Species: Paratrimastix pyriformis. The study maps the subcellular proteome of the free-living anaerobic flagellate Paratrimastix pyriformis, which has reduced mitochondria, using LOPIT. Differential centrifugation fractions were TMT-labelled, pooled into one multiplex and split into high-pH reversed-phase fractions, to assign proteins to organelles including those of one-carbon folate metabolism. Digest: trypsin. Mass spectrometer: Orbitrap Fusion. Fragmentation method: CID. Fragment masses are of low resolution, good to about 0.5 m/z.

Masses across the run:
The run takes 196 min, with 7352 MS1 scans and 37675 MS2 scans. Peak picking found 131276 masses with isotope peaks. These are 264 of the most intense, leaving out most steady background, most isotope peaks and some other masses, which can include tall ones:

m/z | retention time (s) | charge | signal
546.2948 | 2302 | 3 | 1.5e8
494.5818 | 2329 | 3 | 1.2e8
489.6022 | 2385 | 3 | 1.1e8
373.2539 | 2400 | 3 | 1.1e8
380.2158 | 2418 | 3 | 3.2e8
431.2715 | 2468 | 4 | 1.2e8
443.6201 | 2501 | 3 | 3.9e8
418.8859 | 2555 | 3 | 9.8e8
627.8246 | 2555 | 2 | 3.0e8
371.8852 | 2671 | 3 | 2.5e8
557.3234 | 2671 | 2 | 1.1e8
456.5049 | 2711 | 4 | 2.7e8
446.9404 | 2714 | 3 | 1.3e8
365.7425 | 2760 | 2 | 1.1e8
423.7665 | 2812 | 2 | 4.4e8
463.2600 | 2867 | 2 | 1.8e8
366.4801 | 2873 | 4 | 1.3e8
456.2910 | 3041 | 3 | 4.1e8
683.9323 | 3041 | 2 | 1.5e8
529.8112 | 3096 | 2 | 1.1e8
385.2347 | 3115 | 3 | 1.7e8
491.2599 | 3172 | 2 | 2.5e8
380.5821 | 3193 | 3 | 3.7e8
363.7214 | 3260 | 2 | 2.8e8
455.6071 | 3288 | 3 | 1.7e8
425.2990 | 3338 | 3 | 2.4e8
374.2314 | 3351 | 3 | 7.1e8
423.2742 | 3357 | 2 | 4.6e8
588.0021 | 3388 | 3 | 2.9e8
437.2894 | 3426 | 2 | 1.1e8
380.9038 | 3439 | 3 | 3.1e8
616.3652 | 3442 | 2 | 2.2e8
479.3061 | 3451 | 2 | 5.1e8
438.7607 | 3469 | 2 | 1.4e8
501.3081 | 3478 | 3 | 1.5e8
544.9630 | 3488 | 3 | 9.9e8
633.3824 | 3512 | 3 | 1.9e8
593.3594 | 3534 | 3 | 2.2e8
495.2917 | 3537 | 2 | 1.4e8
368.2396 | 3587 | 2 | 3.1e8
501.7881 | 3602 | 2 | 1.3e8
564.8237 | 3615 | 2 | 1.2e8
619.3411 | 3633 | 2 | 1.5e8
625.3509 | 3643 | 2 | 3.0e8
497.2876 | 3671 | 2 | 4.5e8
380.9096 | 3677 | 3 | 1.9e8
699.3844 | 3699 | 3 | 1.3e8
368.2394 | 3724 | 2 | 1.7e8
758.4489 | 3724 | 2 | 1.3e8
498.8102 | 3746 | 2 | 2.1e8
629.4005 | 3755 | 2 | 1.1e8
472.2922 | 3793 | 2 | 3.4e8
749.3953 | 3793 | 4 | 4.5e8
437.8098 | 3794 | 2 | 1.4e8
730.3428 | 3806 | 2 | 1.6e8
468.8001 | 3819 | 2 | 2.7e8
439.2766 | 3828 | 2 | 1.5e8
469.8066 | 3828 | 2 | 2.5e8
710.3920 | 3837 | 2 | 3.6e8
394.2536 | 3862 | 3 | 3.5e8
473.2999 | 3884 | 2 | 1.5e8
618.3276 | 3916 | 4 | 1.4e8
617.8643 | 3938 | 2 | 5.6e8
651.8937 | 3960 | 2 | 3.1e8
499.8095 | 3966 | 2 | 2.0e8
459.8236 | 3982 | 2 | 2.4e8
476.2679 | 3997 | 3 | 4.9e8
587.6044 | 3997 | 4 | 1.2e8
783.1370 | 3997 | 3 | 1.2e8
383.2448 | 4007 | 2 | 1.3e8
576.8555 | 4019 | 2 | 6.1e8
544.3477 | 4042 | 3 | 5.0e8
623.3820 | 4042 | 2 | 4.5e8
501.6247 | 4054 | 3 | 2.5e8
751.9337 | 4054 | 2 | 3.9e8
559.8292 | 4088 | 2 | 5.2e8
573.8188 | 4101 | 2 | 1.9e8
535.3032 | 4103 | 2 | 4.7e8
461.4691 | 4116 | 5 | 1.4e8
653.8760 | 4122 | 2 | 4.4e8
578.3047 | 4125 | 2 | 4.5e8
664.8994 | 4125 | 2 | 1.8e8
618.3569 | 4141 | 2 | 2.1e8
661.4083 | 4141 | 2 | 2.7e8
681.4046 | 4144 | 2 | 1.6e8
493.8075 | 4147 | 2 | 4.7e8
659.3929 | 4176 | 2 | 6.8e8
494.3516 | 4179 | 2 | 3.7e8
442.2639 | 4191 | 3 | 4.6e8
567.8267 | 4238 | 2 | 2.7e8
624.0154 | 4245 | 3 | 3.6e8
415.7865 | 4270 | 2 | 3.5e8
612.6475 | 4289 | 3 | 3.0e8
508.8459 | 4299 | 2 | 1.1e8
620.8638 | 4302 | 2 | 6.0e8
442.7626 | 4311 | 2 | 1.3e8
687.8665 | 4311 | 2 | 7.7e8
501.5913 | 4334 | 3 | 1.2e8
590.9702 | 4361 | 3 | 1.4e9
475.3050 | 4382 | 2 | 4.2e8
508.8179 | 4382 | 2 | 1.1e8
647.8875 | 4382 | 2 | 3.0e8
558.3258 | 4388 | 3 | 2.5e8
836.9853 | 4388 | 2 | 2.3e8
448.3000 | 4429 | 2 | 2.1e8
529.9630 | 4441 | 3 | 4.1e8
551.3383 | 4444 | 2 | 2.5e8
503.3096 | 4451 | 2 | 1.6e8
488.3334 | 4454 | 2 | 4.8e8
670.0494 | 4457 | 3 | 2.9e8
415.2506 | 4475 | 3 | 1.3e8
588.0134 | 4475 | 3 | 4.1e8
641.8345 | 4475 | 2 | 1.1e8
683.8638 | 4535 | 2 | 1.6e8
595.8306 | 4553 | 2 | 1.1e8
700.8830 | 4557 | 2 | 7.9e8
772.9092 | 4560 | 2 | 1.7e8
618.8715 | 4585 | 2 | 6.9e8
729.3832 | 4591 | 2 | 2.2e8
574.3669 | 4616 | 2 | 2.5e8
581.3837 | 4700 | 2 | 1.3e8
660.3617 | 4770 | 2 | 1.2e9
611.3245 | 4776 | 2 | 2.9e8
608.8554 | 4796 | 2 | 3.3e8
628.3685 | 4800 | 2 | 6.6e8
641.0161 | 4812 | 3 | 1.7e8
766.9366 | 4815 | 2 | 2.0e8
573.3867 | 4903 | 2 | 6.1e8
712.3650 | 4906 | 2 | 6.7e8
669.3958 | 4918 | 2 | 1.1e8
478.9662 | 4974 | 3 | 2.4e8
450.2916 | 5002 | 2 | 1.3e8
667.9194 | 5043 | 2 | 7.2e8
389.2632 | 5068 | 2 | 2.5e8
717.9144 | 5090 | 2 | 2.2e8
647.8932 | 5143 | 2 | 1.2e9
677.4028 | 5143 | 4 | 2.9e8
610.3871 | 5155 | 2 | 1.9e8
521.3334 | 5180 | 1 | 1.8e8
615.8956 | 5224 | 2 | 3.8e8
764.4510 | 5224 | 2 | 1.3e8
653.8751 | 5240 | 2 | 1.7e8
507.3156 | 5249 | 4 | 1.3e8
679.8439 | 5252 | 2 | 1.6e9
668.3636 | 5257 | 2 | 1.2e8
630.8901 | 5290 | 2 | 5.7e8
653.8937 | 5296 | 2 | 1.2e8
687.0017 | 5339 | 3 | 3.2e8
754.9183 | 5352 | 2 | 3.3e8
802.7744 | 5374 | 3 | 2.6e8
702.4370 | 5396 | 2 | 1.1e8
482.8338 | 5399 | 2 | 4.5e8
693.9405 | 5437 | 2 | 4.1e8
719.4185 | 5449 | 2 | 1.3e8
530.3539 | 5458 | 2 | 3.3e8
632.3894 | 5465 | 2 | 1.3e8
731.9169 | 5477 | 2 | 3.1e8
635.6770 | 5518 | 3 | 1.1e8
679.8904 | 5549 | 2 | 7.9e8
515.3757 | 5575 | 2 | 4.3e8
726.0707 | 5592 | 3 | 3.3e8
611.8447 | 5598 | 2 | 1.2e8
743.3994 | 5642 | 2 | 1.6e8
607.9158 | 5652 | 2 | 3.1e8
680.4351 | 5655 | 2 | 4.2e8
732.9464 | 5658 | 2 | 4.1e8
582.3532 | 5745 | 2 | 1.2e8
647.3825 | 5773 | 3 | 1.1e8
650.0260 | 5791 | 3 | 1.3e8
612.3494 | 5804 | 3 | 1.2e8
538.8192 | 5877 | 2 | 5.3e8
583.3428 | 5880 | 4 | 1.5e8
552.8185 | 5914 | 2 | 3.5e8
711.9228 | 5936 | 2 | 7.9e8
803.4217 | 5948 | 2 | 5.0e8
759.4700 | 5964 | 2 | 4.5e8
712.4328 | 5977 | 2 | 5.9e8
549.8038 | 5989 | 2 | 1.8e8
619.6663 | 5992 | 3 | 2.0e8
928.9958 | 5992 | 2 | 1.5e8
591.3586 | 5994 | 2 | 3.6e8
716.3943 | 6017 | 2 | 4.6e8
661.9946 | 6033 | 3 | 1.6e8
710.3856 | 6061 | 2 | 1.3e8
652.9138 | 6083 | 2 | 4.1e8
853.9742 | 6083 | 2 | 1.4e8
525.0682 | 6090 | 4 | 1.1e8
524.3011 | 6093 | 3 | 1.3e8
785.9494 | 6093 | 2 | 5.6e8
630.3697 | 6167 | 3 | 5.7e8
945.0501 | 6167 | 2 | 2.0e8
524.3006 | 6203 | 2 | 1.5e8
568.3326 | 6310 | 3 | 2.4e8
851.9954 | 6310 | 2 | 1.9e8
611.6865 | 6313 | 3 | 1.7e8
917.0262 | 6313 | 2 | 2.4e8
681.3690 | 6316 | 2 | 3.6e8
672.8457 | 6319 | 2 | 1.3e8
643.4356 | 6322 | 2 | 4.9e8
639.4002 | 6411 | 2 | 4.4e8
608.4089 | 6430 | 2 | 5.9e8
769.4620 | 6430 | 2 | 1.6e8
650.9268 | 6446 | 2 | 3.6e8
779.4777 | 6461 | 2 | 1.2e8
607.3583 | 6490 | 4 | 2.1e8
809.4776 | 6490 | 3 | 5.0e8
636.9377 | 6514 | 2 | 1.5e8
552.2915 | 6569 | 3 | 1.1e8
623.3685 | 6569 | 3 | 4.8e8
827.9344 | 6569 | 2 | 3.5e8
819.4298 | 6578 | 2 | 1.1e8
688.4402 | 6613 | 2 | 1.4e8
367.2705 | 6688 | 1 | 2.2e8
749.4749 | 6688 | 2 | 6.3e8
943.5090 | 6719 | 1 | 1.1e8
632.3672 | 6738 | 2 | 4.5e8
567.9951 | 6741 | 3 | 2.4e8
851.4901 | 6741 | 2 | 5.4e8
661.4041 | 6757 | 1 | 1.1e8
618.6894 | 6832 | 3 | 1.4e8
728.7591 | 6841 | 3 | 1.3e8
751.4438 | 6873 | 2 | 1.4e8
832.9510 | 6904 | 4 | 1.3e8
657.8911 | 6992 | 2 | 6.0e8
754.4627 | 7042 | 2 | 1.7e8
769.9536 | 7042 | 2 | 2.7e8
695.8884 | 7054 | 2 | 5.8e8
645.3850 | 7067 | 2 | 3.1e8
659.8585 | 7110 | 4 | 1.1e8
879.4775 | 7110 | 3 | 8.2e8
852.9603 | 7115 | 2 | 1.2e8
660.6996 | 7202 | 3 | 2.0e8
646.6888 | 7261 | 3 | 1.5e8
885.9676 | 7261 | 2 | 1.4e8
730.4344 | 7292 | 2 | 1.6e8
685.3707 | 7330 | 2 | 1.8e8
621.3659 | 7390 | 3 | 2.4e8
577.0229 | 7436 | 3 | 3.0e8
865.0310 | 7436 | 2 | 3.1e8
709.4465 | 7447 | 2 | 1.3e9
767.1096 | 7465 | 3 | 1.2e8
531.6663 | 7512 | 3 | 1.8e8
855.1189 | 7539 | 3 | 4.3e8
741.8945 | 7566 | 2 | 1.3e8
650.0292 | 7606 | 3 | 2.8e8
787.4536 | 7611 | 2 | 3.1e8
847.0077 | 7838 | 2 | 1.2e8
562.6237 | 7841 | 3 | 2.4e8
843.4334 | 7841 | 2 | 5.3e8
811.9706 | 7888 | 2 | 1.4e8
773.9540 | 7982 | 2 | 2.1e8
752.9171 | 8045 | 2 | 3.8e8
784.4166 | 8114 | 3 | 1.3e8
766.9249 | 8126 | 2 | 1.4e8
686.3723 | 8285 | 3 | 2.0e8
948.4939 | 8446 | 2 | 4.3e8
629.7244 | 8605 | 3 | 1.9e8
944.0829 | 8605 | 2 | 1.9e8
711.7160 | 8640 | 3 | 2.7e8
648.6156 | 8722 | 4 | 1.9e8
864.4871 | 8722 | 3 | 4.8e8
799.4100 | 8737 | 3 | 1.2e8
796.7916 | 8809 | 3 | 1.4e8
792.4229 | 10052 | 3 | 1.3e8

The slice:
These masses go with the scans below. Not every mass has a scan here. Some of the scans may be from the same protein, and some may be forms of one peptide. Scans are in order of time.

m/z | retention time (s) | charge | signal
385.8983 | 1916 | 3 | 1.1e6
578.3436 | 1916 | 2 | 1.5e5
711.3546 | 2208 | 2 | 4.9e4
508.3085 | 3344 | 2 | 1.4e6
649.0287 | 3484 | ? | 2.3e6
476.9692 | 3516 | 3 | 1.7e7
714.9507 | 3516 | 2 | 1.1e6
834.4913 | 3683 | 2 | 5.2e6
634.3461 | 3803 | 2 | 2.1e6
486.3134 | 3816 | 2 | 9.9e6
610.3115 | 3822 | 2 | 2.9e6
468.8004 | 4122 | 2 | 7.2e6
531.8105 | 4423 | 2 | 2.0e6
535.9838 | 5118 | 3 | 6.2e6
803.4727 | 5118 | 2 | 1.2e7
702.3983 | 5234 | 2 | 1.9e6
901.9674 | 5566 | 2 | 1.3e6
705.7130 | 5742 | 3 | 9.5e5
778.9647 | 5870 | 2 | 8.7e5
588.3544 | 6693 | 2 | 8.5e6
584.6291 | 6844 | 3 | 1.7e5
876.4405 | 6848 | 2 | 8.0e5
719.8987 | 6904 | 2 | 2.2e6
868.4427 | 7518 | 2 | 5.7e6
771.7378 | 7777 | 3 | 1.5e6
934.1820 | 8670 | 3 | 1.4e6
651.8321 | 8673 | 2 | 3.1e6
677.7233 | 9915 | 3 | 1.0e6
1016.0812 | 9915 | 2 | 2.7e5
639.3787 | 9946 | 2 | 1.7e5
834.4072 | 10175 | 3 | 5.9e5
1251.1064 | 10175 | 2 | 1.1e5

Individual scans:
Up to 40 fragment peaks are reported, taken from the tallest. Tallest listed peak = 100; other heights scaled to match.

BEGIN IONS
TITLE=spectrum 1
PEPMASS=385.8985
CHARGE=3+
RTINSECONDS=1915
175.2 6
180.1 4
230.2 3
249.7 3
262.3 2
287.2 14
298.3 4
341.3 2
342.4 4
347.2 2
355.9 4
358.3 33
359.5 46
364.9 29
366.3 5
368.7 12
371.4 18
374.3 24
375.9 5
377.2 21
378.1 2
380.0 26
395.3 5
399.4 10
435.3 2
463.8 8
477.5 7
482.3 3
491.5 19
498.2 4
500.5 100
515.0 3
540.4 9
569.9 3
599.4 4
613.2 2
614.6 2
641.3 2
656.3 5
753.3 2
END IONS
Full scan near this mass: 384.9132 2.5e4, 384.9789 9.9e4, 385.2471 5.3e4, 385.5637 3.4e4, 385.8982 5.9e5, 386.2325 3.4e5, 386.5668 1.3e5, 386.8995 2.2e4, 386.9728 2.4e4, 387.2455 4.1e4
Explained peaks: {"y1": 175.2, "y2": 262.3, "b1": 287.2, "y3-H2O": 341.3, "a2": 358.3, "y3": 359.5, "prec-H2O 3+": 380.0, "b6 2+": 399.4, "y8 2+": 435.3, "b8 2+": 491.5, "b4": 540.4, "b5": 641.3}
Candidate: (+229.16)-GVPGTRPSR
How sure: 99%

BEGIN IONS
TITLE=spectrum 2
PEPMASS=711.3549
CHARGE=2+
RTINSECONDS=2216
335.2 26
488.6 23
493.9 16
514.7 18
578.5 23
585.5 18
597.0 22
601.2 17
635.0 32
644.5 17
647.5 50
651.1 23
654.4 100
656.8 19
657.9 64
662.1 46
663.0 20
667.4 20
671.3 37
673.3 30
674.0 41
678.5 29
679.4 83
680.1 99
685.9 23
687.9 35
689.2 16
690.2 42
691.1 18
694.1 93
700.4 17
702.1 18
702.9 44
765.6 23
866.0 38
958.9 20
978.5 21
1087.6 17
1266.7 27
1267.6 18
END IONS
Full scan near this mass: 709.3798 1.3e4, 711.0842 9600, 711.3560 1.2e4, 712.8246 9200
Explained peaks: nothing assigned
Candidate: no reliable match

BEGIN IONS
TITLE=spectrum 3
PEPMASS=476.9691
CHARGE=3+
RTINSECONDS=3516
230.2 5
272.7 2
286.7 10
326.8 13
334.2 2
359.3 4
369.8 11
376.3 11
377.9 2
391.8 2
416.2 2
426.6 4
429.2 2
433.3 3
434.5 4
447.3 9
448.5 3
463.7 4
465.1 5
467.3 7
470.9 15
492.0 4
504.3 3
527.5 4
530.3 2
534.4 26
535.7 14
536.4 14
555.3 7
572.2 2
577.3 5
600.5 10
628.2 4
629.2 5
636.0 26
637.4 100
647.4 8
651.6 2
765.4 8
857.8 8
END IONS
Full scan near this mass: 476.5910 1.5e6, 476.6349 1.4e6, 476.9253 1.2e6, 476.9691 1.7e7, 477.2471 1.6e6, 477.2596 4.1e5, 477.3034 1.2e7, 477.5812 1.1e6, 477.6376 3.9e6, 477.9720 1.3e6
Explained peaks: {"b3 2+": 286.7, "y1": 376.3, "b5 2+": 391.8, "b2": 416.2, "y2": 447.3, "b7 2+": 492.0, "y3": 534.4, "y8 2+": 535.7, "y4": 647.4}
Candidate: (+229.16)-EGRPLLSAK(+229.16)
How sure: 99%

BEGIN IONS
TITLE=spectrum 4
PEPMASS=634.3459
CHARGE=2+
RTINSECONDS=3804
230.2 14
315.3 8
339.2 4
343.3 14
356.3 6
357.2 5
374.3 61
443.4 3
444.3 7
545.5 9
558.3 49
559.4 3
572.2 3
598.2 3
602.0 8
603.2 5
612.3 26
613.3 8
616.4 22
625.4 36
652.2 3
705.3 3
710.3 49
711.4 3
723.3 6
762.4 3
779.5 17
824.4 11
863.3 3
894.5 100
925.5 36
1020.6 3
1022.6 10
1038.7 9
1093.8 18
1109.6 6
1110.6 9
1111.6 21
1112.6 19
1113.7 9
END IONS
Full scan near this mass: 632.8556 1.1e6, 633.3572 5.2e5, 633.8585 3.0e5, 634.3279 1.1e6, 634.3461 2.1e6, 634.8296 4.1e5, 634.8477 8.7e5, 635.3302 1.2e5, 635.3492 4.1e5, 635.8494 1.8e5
Explained peaks: {"a1": 315.3, "b1": 343.3, "y3-H2O": 356.3, "y3": 374.3, "b2": 444.3, "b3": 545.5, "b4": 616.4, "prec-H2O 2+": 625.4, "y5": 652.2, "y6-H2O": 705.3, "y6": 723.3, "b5": 779.5, "y7": 824.4, "b6": 894.5, "y8": 925.5, "b7": 1022.6, "b8": 1093.8}
Candidate: (+229.16)-LTTAYDQAR
How sure: 99%

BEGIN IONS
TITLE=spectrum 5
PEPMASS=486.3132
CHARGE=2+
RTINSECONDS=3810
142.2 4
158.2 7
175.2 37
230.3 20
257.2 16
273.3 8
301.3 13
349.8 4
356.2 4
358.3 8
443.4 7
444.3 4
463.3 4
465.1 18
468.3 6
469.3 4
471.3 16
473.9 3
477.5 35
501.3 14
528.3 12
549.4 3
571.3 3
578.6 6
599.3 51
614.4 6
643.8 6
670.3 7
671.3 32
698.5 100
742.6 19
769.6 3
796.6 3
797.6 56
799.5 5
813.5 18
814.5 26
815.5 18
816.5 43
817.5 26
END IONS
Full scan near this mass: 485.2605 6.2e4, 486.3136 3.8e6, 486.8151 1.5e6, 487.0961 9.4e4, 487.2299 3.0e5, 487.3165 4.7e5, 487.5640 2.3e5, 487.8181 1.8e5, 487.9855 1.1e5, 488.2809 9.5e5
Explained peaks: {"y1-NH3": 158.2, "y1": 175.2, "y2-NH3": 257.2, "a1": 273.3, "b1": 301.3, "y3-NH3": 356.2, "b2": 358.3, "a3": 443.4, "b3": 471.3, "prec-H2O 2+": 477.5, "y5": 501.3, "b4": 528.3, "a5": 571.3, "b5": 599.3, "y6": 614.4, "y7": 671.3, "b6": 698.5, "a7": 769.6, "b7": 797.6}
Candidate: (+229.16)-AGIGAVVR
How sure: 99%

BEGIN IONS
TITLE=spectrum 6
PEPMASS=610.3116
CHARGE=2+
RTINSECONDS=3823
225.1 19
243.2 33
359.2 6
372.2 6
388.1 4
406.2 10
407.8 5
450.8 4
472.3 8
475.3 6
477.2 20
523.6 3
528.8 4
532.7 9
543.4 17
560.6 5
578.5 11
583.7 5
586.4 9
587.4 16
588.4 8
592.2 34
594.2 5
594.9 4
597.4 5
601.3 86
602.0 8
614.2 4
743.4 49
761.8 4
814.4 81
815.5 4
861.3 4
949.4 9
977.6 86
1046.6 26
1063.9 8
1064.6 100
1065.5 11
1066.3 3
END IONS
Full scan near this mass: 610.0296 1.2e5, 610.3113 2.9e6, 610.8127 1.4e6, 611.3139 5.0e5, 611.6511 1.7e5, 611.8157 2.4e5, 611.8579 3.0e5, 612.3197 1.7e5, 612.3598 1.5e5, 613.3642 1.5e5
Explained peaks: {"y2-H2O": 225.1, "y2": 243.2, "b1": 359.2, "y3": 406.2, "b2": 472.3, "y4": 477.2, "b3": 543.4, "a4": 586.4, "prec-H2O 2+": 601.3, "b5": 743.4, "b6": 814.4, "b6 13C": 815.5, "y8": 861.3, "b7": 977.6, "b8-H2O": 1046.6, "b8": 1064.6, "b8 13C": 1065.5}
Candidate: (+229.16)-EIAAEAYSH
How sure: 99%

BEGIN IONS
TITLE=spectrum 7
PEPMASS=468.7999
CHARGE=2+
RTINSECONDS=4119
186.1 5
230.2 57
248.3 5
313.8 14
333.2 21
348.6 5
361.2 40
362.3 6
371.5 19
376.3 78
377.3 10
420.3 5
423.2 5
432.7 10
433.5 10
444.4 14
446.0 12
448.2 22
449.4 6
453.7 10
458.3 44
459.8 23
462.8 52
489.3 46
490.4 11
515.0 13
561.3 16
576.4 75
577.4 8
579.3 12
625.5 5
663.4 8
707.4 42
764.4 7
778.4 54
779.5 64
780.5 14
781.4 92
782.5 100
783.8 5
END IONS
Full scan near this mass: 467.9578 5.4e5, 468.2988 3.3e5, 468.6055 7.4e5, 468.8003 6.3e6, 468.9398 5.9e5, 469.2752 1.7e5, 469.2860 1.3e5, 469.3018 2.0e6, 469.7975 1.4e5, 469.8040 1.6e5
Explained peaks: nothing assigned
Candidate: no confident match

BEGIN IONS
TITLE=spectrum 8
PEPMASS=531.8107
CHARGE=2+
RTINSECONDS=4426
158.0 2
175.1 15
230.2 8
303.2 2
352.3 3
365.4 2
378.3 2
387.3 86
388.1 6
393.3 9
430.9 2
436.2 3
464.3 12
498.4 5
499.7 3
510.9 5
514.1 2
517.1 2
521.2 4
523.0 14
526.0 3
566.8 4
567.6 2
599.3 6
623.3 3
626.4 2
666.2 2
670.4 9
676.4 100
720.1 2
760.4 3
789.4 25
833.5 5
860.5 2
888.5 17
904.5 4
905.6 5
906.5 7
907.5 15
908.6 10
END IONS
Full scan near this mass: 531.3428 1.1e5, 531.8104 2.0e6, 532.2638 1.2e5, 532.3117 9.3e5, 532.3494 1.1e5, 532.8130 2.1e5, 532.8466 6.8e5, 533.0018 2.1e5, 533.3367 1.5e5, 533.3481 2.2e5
Explained peaks: {"y1": 175.1, "a1": 365.4, "y3": 387.3, "b1": 393.3, "b2": 464.3, "prec-H2O 2+": 523.0, "y5": 599.3, "y6": 670.4, "b4": 676.4, "b5": 789.4, "a6": 860.5, "b6": 888.5}
Candidate: (+229.16)-YAPDLVR
How sure: 99%

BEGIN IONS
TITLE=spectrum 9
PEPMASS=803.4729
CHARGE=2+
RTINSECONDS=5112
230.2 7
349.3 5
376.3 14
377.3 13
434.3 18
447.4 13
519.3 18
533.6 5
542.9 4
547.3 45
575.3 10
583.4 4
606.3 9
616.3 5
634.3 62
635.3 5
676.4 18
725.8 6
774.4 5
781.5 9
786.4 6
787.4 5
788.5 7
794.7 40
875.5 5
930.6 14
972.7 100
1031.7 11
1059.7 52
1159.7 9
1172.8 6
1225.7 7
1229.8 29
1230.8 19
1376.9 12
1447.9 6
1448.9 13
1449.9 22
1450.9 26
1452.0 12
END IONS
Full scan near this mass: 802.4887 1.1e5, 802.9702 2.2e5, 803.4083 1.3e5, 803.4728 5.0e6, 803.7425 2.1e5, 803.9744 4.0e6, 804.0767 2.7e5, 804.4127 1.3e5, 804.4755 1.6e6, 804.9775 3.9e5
Explained peaks: {"a1": 349.3, "y1": 376.3, "b1": 377.3, "b2": 434.3, "y2": 447.4, "a3": 519.3, "b3": 547.3, "y3": 575.3, "a4 or y10-H2O 2+": 606.3, "b4-H2O": 616.3, "b4": 634.3, "b4 13C": 635.3, "y4": 676.4, "prec-H2O 2+": 794.7, "y6": 875.5, "b7": 930.6, "y7": 972.7, "b8": 1031.7, "y8": 1059.7, "b9": 1159.7, "y9": 1172.8, "y10": 1229.8, "b10": 1230.8}
Candidate: (+229.16)-FGLSPAQTQAK(+229.16)
How sure: 99%

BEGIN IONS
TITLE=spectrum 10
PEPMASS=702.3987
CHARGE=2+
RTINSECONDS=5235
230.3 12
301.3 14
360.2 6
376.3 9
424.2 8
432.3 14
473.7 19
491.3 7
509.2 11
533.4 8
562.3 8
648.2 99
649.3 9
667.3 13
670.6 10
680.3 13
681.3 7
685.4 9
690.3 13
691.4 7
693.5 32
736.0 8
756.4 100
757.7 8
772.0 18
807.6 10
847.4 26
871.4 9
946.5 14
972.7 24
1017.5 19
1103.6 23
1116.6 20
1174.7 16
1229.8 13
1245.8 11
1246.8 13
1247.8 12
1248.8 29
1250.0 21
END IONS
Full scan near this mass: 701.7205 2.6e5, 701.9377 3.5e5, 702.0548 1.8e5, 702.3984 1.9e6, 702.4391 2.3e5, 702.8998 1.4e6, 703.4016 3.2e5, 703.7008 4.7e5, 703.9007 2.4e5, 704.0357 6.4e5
Explained peaks: {"b1": 301.3, "b2": 432.3, "b3": 533.4, "b4": 648.2, "b4 13C": 649.3, "y6": 685.4, "prec-H2O 2+": 693.5, "y7": 756.4, "b6": 847.4, "y8": 871.4, "b7": 946.5, "y9": 972.7, "b8": 1017.5, "y10": 1103.6, "b9": 1116.6, "b10": 1229.8}
Candidate: (+229.16)-AMTDAQVAVLR
How sure: 99%

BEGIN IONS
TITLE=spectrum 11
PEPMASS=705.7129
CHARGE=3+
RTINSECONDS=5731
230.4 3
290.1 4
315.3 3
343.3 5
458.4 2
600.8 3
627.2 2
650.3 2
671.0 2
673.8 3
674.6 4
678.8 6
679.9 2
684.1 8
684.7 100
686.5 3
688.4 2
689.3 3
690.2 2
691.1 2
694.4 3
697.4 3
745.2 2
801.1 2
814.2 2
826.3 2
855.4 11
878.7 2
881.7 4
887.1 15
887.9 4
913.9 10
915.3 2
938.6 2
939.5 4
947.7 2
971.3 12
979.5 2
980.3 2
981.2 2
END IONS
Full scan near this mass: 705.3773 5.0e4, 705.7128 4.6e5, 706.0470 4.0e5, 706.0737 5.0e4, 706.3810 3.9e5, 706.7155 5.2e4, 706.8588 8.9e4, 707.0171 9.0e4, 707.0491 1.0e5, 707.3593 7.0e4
Explained peaks: nothing assigned
Candidate: unidentified

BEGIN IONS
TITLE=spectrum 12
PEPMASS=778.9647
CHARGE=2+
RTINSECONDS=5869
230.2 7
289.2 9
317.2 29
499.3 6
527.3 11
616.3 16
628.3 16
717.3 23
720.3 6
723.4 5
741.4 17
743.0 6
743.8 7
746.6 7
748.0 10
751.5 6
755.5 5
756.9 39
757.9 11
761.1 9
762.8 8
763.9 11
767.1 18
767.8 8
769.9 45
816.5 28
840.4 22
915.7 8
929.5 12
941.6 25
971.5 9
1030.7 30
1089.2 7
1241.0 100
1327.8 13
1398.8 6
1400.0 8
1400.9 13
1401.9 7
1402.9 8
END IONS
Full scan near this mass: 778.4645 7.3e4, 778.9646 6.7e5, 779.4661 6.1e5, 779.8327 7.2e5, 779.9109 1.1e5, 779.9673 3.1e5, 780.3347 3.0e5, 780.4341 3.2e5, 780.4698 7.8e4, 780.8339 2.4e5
Explained peaks: {"a1": 289.2, "b1": 317.2, "a3": 499.3, "b3": 527.3, "y6": 616.3, "b4": 628.3, "y7": 717.3, "b5-H2O": 723.4, "b5": 741.4, "prec-H2O 2+": 769.9, "y8": 816.5, "b6": 840.4, "y9": 929.5, "b7": 941.6, "y10": 1030.7}
Candidate: (+229.16)-SPITLVTPATTAR
How sure: 99%

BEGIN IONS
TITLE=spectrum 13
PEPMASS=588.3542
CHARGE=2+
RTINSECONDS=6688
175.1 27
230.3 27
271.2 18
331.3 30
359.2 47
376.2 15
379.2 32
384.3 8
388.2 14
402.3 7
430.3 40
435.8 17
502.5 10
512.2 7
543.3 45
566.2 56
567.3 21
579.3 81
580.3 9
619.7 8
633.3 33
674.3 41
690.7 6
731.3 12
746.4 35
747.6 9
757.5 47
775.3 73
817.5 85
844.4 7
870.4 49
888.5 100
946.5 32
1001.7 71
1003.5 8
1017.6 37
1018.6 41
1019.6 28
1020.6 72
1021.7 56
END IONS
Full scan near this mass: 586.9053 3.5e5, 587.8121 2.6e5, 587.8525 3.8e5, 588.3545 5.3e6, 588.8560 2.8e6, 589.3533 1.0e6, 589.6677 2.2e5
Explained peaks: {"y1": 175.1, "y2-NH3": 271.2, "a1": 331.3, "b1": 359.2, "y3-NH3": 384.3, "a2": 402.3, "b2": 430.3, "y4": 502.5, "b3": 543.3, "prec-H2O 2+": 579.3, "y5": 633.3, "b4": 674.3, "y6": 746.4, "y6 13C": 747.6, "b5": 775.3, "y7": 817.5, "b6-H2O": 870.4, "b6": 888.5, "b7": 1001.7}
Candidate: (+229.16)-EAIMTLLR
How sure: 99%

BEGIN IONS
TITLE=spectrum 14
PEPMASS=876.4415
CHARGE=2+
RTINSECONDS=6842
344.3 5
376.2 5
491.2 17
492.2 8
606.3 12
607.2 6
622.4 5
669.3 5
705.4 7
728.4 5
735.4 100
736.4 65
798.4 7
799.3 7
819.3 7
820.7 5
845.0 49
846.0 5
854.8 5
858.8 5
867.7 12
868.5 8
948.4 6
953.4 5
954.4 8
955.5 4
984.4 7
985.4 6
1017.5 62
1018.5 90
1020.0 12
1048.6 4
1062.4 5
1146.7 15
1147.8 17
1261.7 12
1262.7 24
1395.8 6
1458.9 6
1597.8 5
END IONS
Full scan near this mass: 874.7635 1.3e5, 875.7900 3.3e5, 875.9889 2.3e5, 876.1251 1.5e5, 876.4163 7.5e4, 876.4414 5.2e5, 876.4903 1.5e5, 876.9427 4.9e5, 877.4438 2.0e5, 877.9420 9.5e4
Explained peaks: {"y3-H2O": 376.2, "y4": 491.2, "y5": 606.3, "y5 13C": 607.2, "b4": 622.4, "y6": 705.4, "b5": 735.4, "prec-H2O 2+": 867.7, "y9": 1017.5, "b9": 1146.7, "b10": 1261.7}
Candidate: (+229.16)-GYATIPSQVDPVM(+15.99)E
How sure: 90%

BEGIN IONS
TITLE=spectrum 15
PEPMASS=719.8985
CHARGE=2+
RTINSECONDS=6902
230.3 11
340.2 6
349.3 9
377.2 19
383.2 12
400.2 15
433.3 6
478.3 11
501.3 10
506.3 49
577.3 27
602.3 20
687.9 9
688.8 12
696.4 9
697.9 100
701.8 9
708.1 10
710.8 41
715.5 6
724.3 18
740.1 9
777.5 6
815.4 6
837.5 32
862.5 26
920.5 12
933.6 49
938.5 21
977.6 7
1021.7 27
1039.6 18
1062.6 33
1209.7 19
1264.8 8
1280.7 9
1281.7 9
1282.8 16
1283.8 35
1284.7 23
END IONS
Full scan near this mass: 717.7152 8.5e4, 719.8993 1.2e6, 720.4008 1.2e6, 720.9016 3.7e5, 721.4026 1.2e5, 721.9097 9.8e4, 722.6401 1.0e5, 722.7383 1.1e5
Explained peaks: {"a1 or y7-H2O 2+": 349.3, "b1": 377.2, "y4-NH3": 383.2, "y4": 400.2, "a2": 478.3, "y5": 501.3, "b2": 506.3, "b3": 577.3, "y6": 602.3, "a4": 696.4, "prec-H2O 2+": 710.8, "y7": 715.5, "b4": 724.3, "b5": 837.5, "y8": 862.5, "b6-H2O": 920.5, "y9": 933.6, "b6": 938.5, "b7-H2O": 1021.7, "b7": 1039.6, "y10": 1062.6, "b10": 1264.8}
Candidate: (+229.16)-FEAFLTTPAGR
How sure: 99%

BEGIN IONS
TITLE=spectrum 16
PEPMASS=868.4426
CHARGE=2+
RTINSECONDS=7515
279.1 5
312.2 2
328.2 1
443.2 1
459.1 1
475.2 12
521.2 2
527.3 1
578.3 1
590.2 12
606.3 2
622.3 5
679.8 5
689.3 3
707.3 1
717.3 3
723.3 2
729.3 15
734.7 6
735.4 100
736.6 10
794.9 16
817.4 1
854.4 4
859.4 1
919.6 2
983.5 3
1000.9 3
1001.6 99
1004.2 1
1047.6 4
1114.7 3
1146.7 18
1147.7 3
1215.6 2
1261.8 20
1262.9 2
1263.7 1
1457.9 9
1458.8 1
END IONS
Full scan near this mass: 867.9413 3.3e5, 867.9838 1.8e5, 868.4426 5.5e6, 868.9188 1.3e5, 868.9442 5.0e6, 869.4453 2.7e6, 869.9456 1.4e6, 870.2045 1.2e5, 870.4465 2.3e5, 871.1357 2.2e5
Against scan 14, this peptide measures about 16.00 Da lighter. Shared peaks include scan 14's b4, b5, b9 and b10. Shifted by that mass: scan 14's y4 to 475.2, y5 to 590.2, y6 to 689.3, y9 to 1001.6.
Explained peaks: {"y2": 279.1, "y4": 475.2, "b3": 521.2, "y5": 590.2, "b4": 622.3, "y6": 689.3, "b5-H2O": 717.3, "b5": 735.4, "b7": 919.6, "y9-H2O": 983.5, "y9": 1001.6, "b8": 1047.6, "y10": 1114.7, "b9": 1146.7, "b9 13C": 1147.7, "b10": 1261.8, "b10 13C": 1262.9, "b12": 1457.9, "b12 13C": 1458.8}
Candidate: (+229.16)-GYATIPSQVDPVME
How sure: 99%

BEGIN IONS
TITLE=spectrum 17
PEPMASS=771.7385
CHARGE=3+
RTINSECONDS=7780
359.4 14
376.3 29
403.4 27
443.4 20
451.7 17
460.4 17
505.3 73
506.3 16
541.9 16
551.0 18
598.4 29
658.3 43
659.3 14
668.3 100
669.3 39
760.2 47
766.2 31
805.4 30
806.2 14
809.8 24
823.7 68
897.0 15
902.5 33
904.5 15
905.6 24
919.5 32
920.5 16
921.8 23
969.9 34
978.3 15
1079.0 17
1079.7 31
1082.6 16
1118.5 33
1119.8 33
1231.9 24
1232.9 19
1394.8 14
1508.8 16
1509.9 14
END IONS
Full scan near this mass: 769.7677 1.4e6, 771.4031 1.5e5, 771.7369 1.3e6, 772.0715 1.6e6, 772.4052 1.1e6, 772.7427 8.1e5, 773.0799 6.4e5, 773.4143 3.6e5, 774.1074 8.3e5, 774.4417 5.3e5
Explained peaks: {"y1": 376.3, "y4 2+": 403.4, "y5 2+": 460.4, "y2": 505.3, "y2 13C": 506.3, "y6 2+": 541.9, "b7-H2O 2+": 551.0, "y7 2+": 598.4, "b3": 658.3, "b3 13C": 659.3, "y3": 668.3, "y3 13C": 669.3, "y4": 805.4, "b11 2+": 823.7, "b5": 902.5, "y5": 919.5, "y5 13C": 920.5, "y12 2+": 921.8, "b13 2+": 969.9, "y13 2+": 978.3, "y6": 1082.6, "b7": 1118.5, "b9": 1394.8, "b10": 1508.8, "b10 13C": 1509.9}
Candidate: (+229.16)-EIWLMSELYNHYEK(+229.16)
How sure: 99%

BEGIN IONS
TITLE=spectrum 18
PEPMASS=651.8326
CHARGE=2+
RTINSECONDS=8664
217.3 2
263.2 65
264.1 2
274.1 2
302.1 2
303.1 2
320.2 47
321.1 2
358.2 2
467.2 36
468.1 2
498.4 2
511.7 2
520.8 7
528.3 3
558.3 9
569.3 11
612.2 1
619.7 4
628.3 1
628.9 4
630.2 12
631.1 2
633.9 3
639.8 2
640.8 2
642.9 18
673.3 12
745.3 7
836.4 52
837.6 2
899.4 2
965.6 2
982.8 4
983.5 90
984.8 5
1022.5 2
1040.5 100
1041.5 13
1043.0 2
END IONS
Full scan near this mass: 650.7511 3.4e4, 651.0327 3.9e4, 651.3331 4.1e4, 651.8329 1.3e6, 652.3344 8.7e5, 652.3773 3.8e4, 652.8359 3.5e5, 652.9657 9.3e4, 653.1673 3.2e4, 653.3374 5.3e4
Explained peaks: {"y2": 263.2, "y3-H2O": 302.1, "y3": 320.2, "b2": 358.2, "y4": 467.2, "y4 13C": 468.1, "b4": 558.3, "y5": 630.2, "y5 13C": 631.1, "prec-H2O 2+": 642.9, "b5": 673.3, "y6": 745.3, "b6": 836.4, "b6 13C": 837.6, "b7-H2O": 965.6, "b7": 983.5, "b8-H2O": 1022.5, "b8": 1040.5, "b8 13C": 1041.5}
Candidate: (+229.16)-GATVDYFGPF
How sure: 99%

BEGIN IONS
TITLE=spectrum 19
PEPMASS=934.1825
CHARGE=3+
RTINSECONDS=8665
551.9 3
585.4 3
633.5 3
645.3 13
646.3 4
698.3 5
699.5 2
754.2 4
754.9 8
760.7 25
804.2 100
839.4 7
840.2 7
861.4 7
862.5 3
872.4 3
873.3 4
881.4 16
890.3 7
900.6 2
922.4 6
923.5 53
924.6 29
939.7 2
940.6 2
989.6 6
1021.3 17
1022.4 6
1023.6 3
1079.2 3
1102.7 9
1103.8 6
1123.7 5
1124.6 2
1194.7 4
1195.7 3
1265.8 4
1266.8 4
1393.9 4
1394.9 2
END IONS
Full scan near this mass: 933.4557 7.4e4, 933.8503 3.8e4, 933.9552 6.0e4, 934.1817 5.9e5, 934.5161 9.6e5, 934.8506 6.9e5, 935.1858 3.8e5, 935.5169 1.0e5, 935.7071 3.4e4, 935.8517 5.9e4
Explained peaks: {"b3": 585.4, "y4": 645.3, "y4 13C": 646.3, "b4": 698.3, "y5": 760.7, "b12 2+": 804.2, "b13 2+": 839.4, "b5": 861.4, "b5 13C": 862.5, "b6-H2O": 900.6, "y6": 923.5, "y6 13C": 924.6, "b15 2+": 939.7, "b7": 989.6, "b16 2+": 1021.3, "b8": 1102.7, "b8 13C": 1103.8, "y8": 1123.7, "y8 13C": 1124.6, "y9": 1194.7, "y9 13C": 1195.7, "b9": 1265.8, "b9 13C": 1266.8, "b10": 1393.9, "b10 13C": 1394.9}
Candidate: (+229.16)-NLQLYGALYQNVATVYDPATK(+229.16)
How sure: 99%

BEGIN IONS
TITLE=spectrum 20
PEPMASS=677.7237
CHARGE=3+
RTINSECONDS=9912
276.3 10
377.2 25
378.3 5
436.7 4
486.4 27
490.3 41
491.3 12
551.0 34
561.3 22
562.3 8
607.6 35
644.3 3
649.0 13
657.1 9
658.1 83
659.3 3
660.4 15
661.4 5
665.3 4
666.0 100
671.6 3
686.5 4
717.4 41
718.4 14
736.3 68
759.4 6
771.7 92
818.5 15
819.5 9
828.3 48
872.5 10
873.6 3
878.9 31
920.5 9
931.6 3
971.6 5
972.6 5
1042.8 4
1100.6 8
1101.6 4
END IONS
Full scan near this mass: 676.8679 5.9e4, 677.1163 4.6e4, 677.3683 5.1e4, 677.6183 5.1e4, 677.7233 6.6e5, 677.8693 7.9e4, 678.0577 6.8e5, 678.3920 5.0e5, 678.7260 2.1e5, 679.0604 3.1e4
Explained peaks: {"y2": 276.3, "y3": 377.2, "y3 13C": 378.3, "b6 2+": 436.7, "b7 2+": 486.4, "y4": 490.3, "y4 13C": 491.3, "b8 2+": 551.0, "y5": 561.3, "y5 13C": 562.3, "b9 2+": 607.6, "b4": 644.3, "b10-H2O 2+": 649.0, "b10 2+": 658.1, "y6": 660.4, "y6 13C": 661.4, "b11 2+": 686.5, "y7": 717.4, "y7 13C": 718.4, "b12 2+": 736.3, "b5": 759.4, "b13 2+": 771.7, "y8": 818.5, "y8 13C": 819.5, "b14 2+": 828.3, "b6": 872.5, "b6 13C": 873.6, "b15 2+": 878.9, "y9": 931.6, "b7": 971.6, "b8": 1100.6, "b8 13C": 1101.6}
Candidate: (+229.16)-ETLADIVELTGVAITTR
How sure: 99%

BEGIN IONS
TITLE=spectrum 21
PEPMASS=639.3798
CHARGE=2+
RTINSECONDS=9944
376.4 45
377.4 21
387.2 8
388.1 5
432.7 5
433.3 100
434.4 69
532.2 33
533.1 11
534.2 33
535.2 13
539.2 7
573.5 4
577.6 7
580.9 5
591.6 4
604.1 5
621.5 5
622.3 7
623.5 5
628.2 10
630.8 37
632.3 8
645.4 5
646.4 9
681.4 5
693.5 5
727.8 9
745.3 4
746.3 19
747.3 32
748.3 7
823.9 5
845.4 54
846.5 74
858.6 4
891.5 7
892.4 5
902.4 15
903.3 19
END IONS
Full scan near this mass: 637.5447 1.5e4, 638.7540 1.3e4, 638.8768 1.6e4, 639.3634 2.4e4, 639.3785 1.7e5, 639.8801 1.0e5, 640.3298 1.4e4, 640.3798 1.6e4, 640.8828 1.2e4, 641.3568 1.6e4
Explained peaks: {"y1": 376.4, "b3": 387.2, "y2": 433.3, "y3": 532.2, "y3 13C": 533.1, "b4": 534.2, "b4 13C": 535.2, "y4": 645.4, "b6": 746.3, "b7": 845.4, "y6": 891.5, "y6 13C": 892.4, "b8": 902.4}
Candidate: (+42.01)-MNVFVIVGK(+229.16)
How sure: 75%

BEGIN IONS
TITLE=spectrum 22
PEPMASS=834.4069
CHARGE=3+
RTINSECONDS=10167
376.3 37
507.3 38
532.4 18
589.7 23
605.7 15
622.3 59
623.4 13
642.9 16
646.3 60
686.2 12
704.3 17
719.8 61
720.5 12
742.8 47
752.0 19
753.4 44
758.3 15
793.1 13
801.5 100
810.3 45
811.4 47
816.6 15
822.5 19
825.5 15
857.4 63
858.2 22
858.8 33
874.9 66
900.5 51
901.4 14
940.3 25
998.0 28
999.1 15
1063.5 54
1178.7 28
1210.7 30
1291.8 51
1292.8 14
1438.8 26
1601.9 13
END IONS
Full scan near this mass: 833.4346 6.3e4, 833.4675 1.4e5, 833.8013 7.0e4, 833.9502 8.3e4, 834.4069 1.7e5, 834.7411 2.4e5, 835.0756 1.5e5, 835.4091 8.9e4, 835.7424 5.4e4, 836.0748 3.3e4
Explained peaks: {"y1": 376.3, "y2": 507.3, "y6 2+": 532.4, "b9 2+": 589.7, "y7 2+": 605.7, "y3": 622.3, "y3 13C": 623.4, "b10 2+": 646.3, "b11 2+ or y10 2+": 719.8, "y4": 753.4, "b12 2+": 801.5, "b5": 822.5, "b13 2+": 874.9, "y5": 900.5, "y5 13C": 901.4, "b14 2+": 940.3, "b15 2+": 998.0, "y6": 1063.5, "b9": 1178.7, "y7": 1210.7, "b11": 1438.8, "b12": 1601.9}
Candidate: (+229.16)-FGWDSQNGGIFYFMDMK(+229.16)
How sure: 99%

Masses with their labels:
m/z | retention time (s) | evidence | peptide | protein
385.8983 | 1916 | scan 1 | (+229.16)-GVPGTRPSR | N-acylglucosamine 2-epimerase (A0ABQ8UMJ9)
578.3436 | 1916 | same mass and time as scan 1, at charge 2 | (+229.16)-GVPGTRPSR | N-acylglucosamine 2-epimerase (A0ABQ8UMJ9)
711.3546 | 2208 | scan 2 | unassigned | -
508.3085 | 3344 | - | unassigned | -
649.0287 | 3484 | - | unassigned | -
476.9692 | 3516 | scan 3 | (+229.16)-EGRPLLSAK(+229.16) | N-acylglucosamine 2-epimerase (A0ABQ8UMJ9)
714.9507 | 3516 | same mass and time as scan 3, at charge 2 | (+229.16)-EGRPLLSAK(+229.16) | N-acylglucosamine 2-epimerase (A0ABQ8UMJ9)
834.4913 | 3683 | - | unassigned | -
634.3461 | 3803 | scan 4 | (+229.16)-LTTAYDQAR | Uncharacterized protein (A0ABQ8UAN0)
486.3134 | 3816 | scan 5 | (+229.16)-AGIGAVVR | Actin-related protein 2/3 complex subunit 5 (A0ABQ8UDB2)
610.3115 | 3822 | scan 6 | (+229.16)-EIAAEAYSH | N-acylglucosamine 2-epimerase (A0ABQ8UMJ9)
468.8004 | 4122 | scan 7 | unassigned | -
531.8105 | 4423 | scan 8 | (+229.16)-YAPDLVR | RNA helicase (A0ABQ8UYT1)
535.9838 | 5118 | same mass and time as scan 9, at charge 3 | (+229.16)-FGLSPAQTQAK(+229.16) | N-acylglucosamine 2-epimerase (A0ABQ8UMJ9)
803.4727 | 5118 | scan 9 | (+229.16)-FGLSPAQTQAK(+229.16) | N-acylglucosamine 2-epimerase (A0ABQ8UMJ9)
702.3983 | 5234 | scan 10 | (+229.16)-AMTDAQVAVLR | RNA helicase (A0ABQ8UYT1)
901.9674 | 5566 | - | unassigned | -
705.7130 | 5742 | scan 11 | unassigned | -
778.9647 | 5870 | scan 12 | (+229.16)-SPITLVTPATTAR | Uncharacterized protein (A0ABQ8UAN0)
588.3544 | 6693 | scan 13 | (+229.16)-EAIMTLLR | Actin-related protein 2/3 complex subunit 5 (A0ABQ8UDB2)
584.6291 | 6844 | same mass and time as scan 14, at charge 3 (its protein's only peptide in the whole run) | (+229.16)-GYATIPSQVDPVM(+15.99)E | Drug/Metabolite Transporter (A0ABQ8UD29) (rests on one peptide)
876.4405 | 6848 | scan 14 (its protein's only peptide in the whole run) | (+229.16)-GYATIPSQVDPVM(+15.99)E | Drug/Metabolite Transporter (A0ABQ8UD29) (rests on one peptide)
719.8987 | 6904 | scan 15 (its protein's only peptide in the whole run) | (+229.16)-FEAFLTTPAGR | Membrane protein YdfJ (A0ABQ8UNB8) (rests on one peptide)
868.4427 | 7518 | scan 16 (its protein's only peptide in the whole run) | (+229.16)-GYATIPSQVDPVME | Drug/Metabolite Transporter (A0ABQ8UD29) (rests on one peptide)
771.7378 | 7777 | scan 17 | (+229.16)-EIWLMSELYNHYEK(+229.16) | N-acylglucosamine 2-epimerase (A0ABQ8UMJ9)
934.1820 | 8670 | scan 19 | (+229.16)-NLQLYGALYQNVATVYDPATK(+229.16) | DJ-1/PfpI domain-containing protein (A0ABQ8UU51)
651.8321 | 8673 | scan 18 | (+229.16)-GATVDYFGPF | DJ-1/PfpI domain-containing protein (A0ABQ8UU51)
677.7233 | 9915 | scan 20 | (+229.16)-ETLADIVELTGVAITTR | RNA helicase (A0ABQ8UYT1)
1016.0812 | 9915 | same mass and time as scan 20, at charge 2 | (+229.16)-ETLADIVELTGVAITTR | RNA helicase (A0ABQ8UYT1)
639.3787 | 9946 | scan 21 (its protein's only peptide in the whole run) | (+42.01)-MNVFVIVGK(+229.16) (uncertain) | Trafficking protein particle complex subunit (A0ABQ8UPV2), if the peptide is right (rests on one peptide)
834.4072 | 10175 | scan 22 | (+229.16)-FGWDSQNGGIFYFMDMK(+229.16) | N-acylglucosamine 2-epimerase (A0ABQ8UMJ9)
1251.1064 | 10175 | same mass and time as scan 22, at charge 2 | (+229.16)-FGWDSQNGGIFYFMDMK(+229.16) | N-acylglucosamine 2-epimerase (A0ABQ8UMJ9)

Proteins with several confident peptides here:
- Scans 1, 3, 6, 9, 17 and 22: 6 peptides of N-acylglucosamine 2-epimerase (PAPYR_3440, A0ABQ8UMJ9). These scans cover residues 72-85, 152-160, 175-183, 217-227, 311-327 and 394-402 of its 430 residues.
- Scans 4 and 12: 2 peptides of Uncharacterized protein (PAPYR_10927, A0ABQ8UAN0). These scans cover residues 213-221 and 479-491 of its 521 residues.
- Scans 5 and 13: 2 peptides of Actin-related protein 2/3 complex subunit 5 (PAPYR_9074, A0ABQ8UDB2). These scans cover residues 24-31 and 118-125 of its 145 residues.
- Scans 8, 10 and 20: 3 peptides of RNA helicase (PAPYR_739, A0ABQ8UYT1). These scans cover residues 275-285, 660-666 and 1043-1059 of its 1116 residues.
- Scans 18 and 19: 2 peptides of DJ-1/PfpI domain-containing protein (PAPYR_1665, A0ABQ8UU51). These scans cover residues 348-357 and 455-475 of its 553 residues.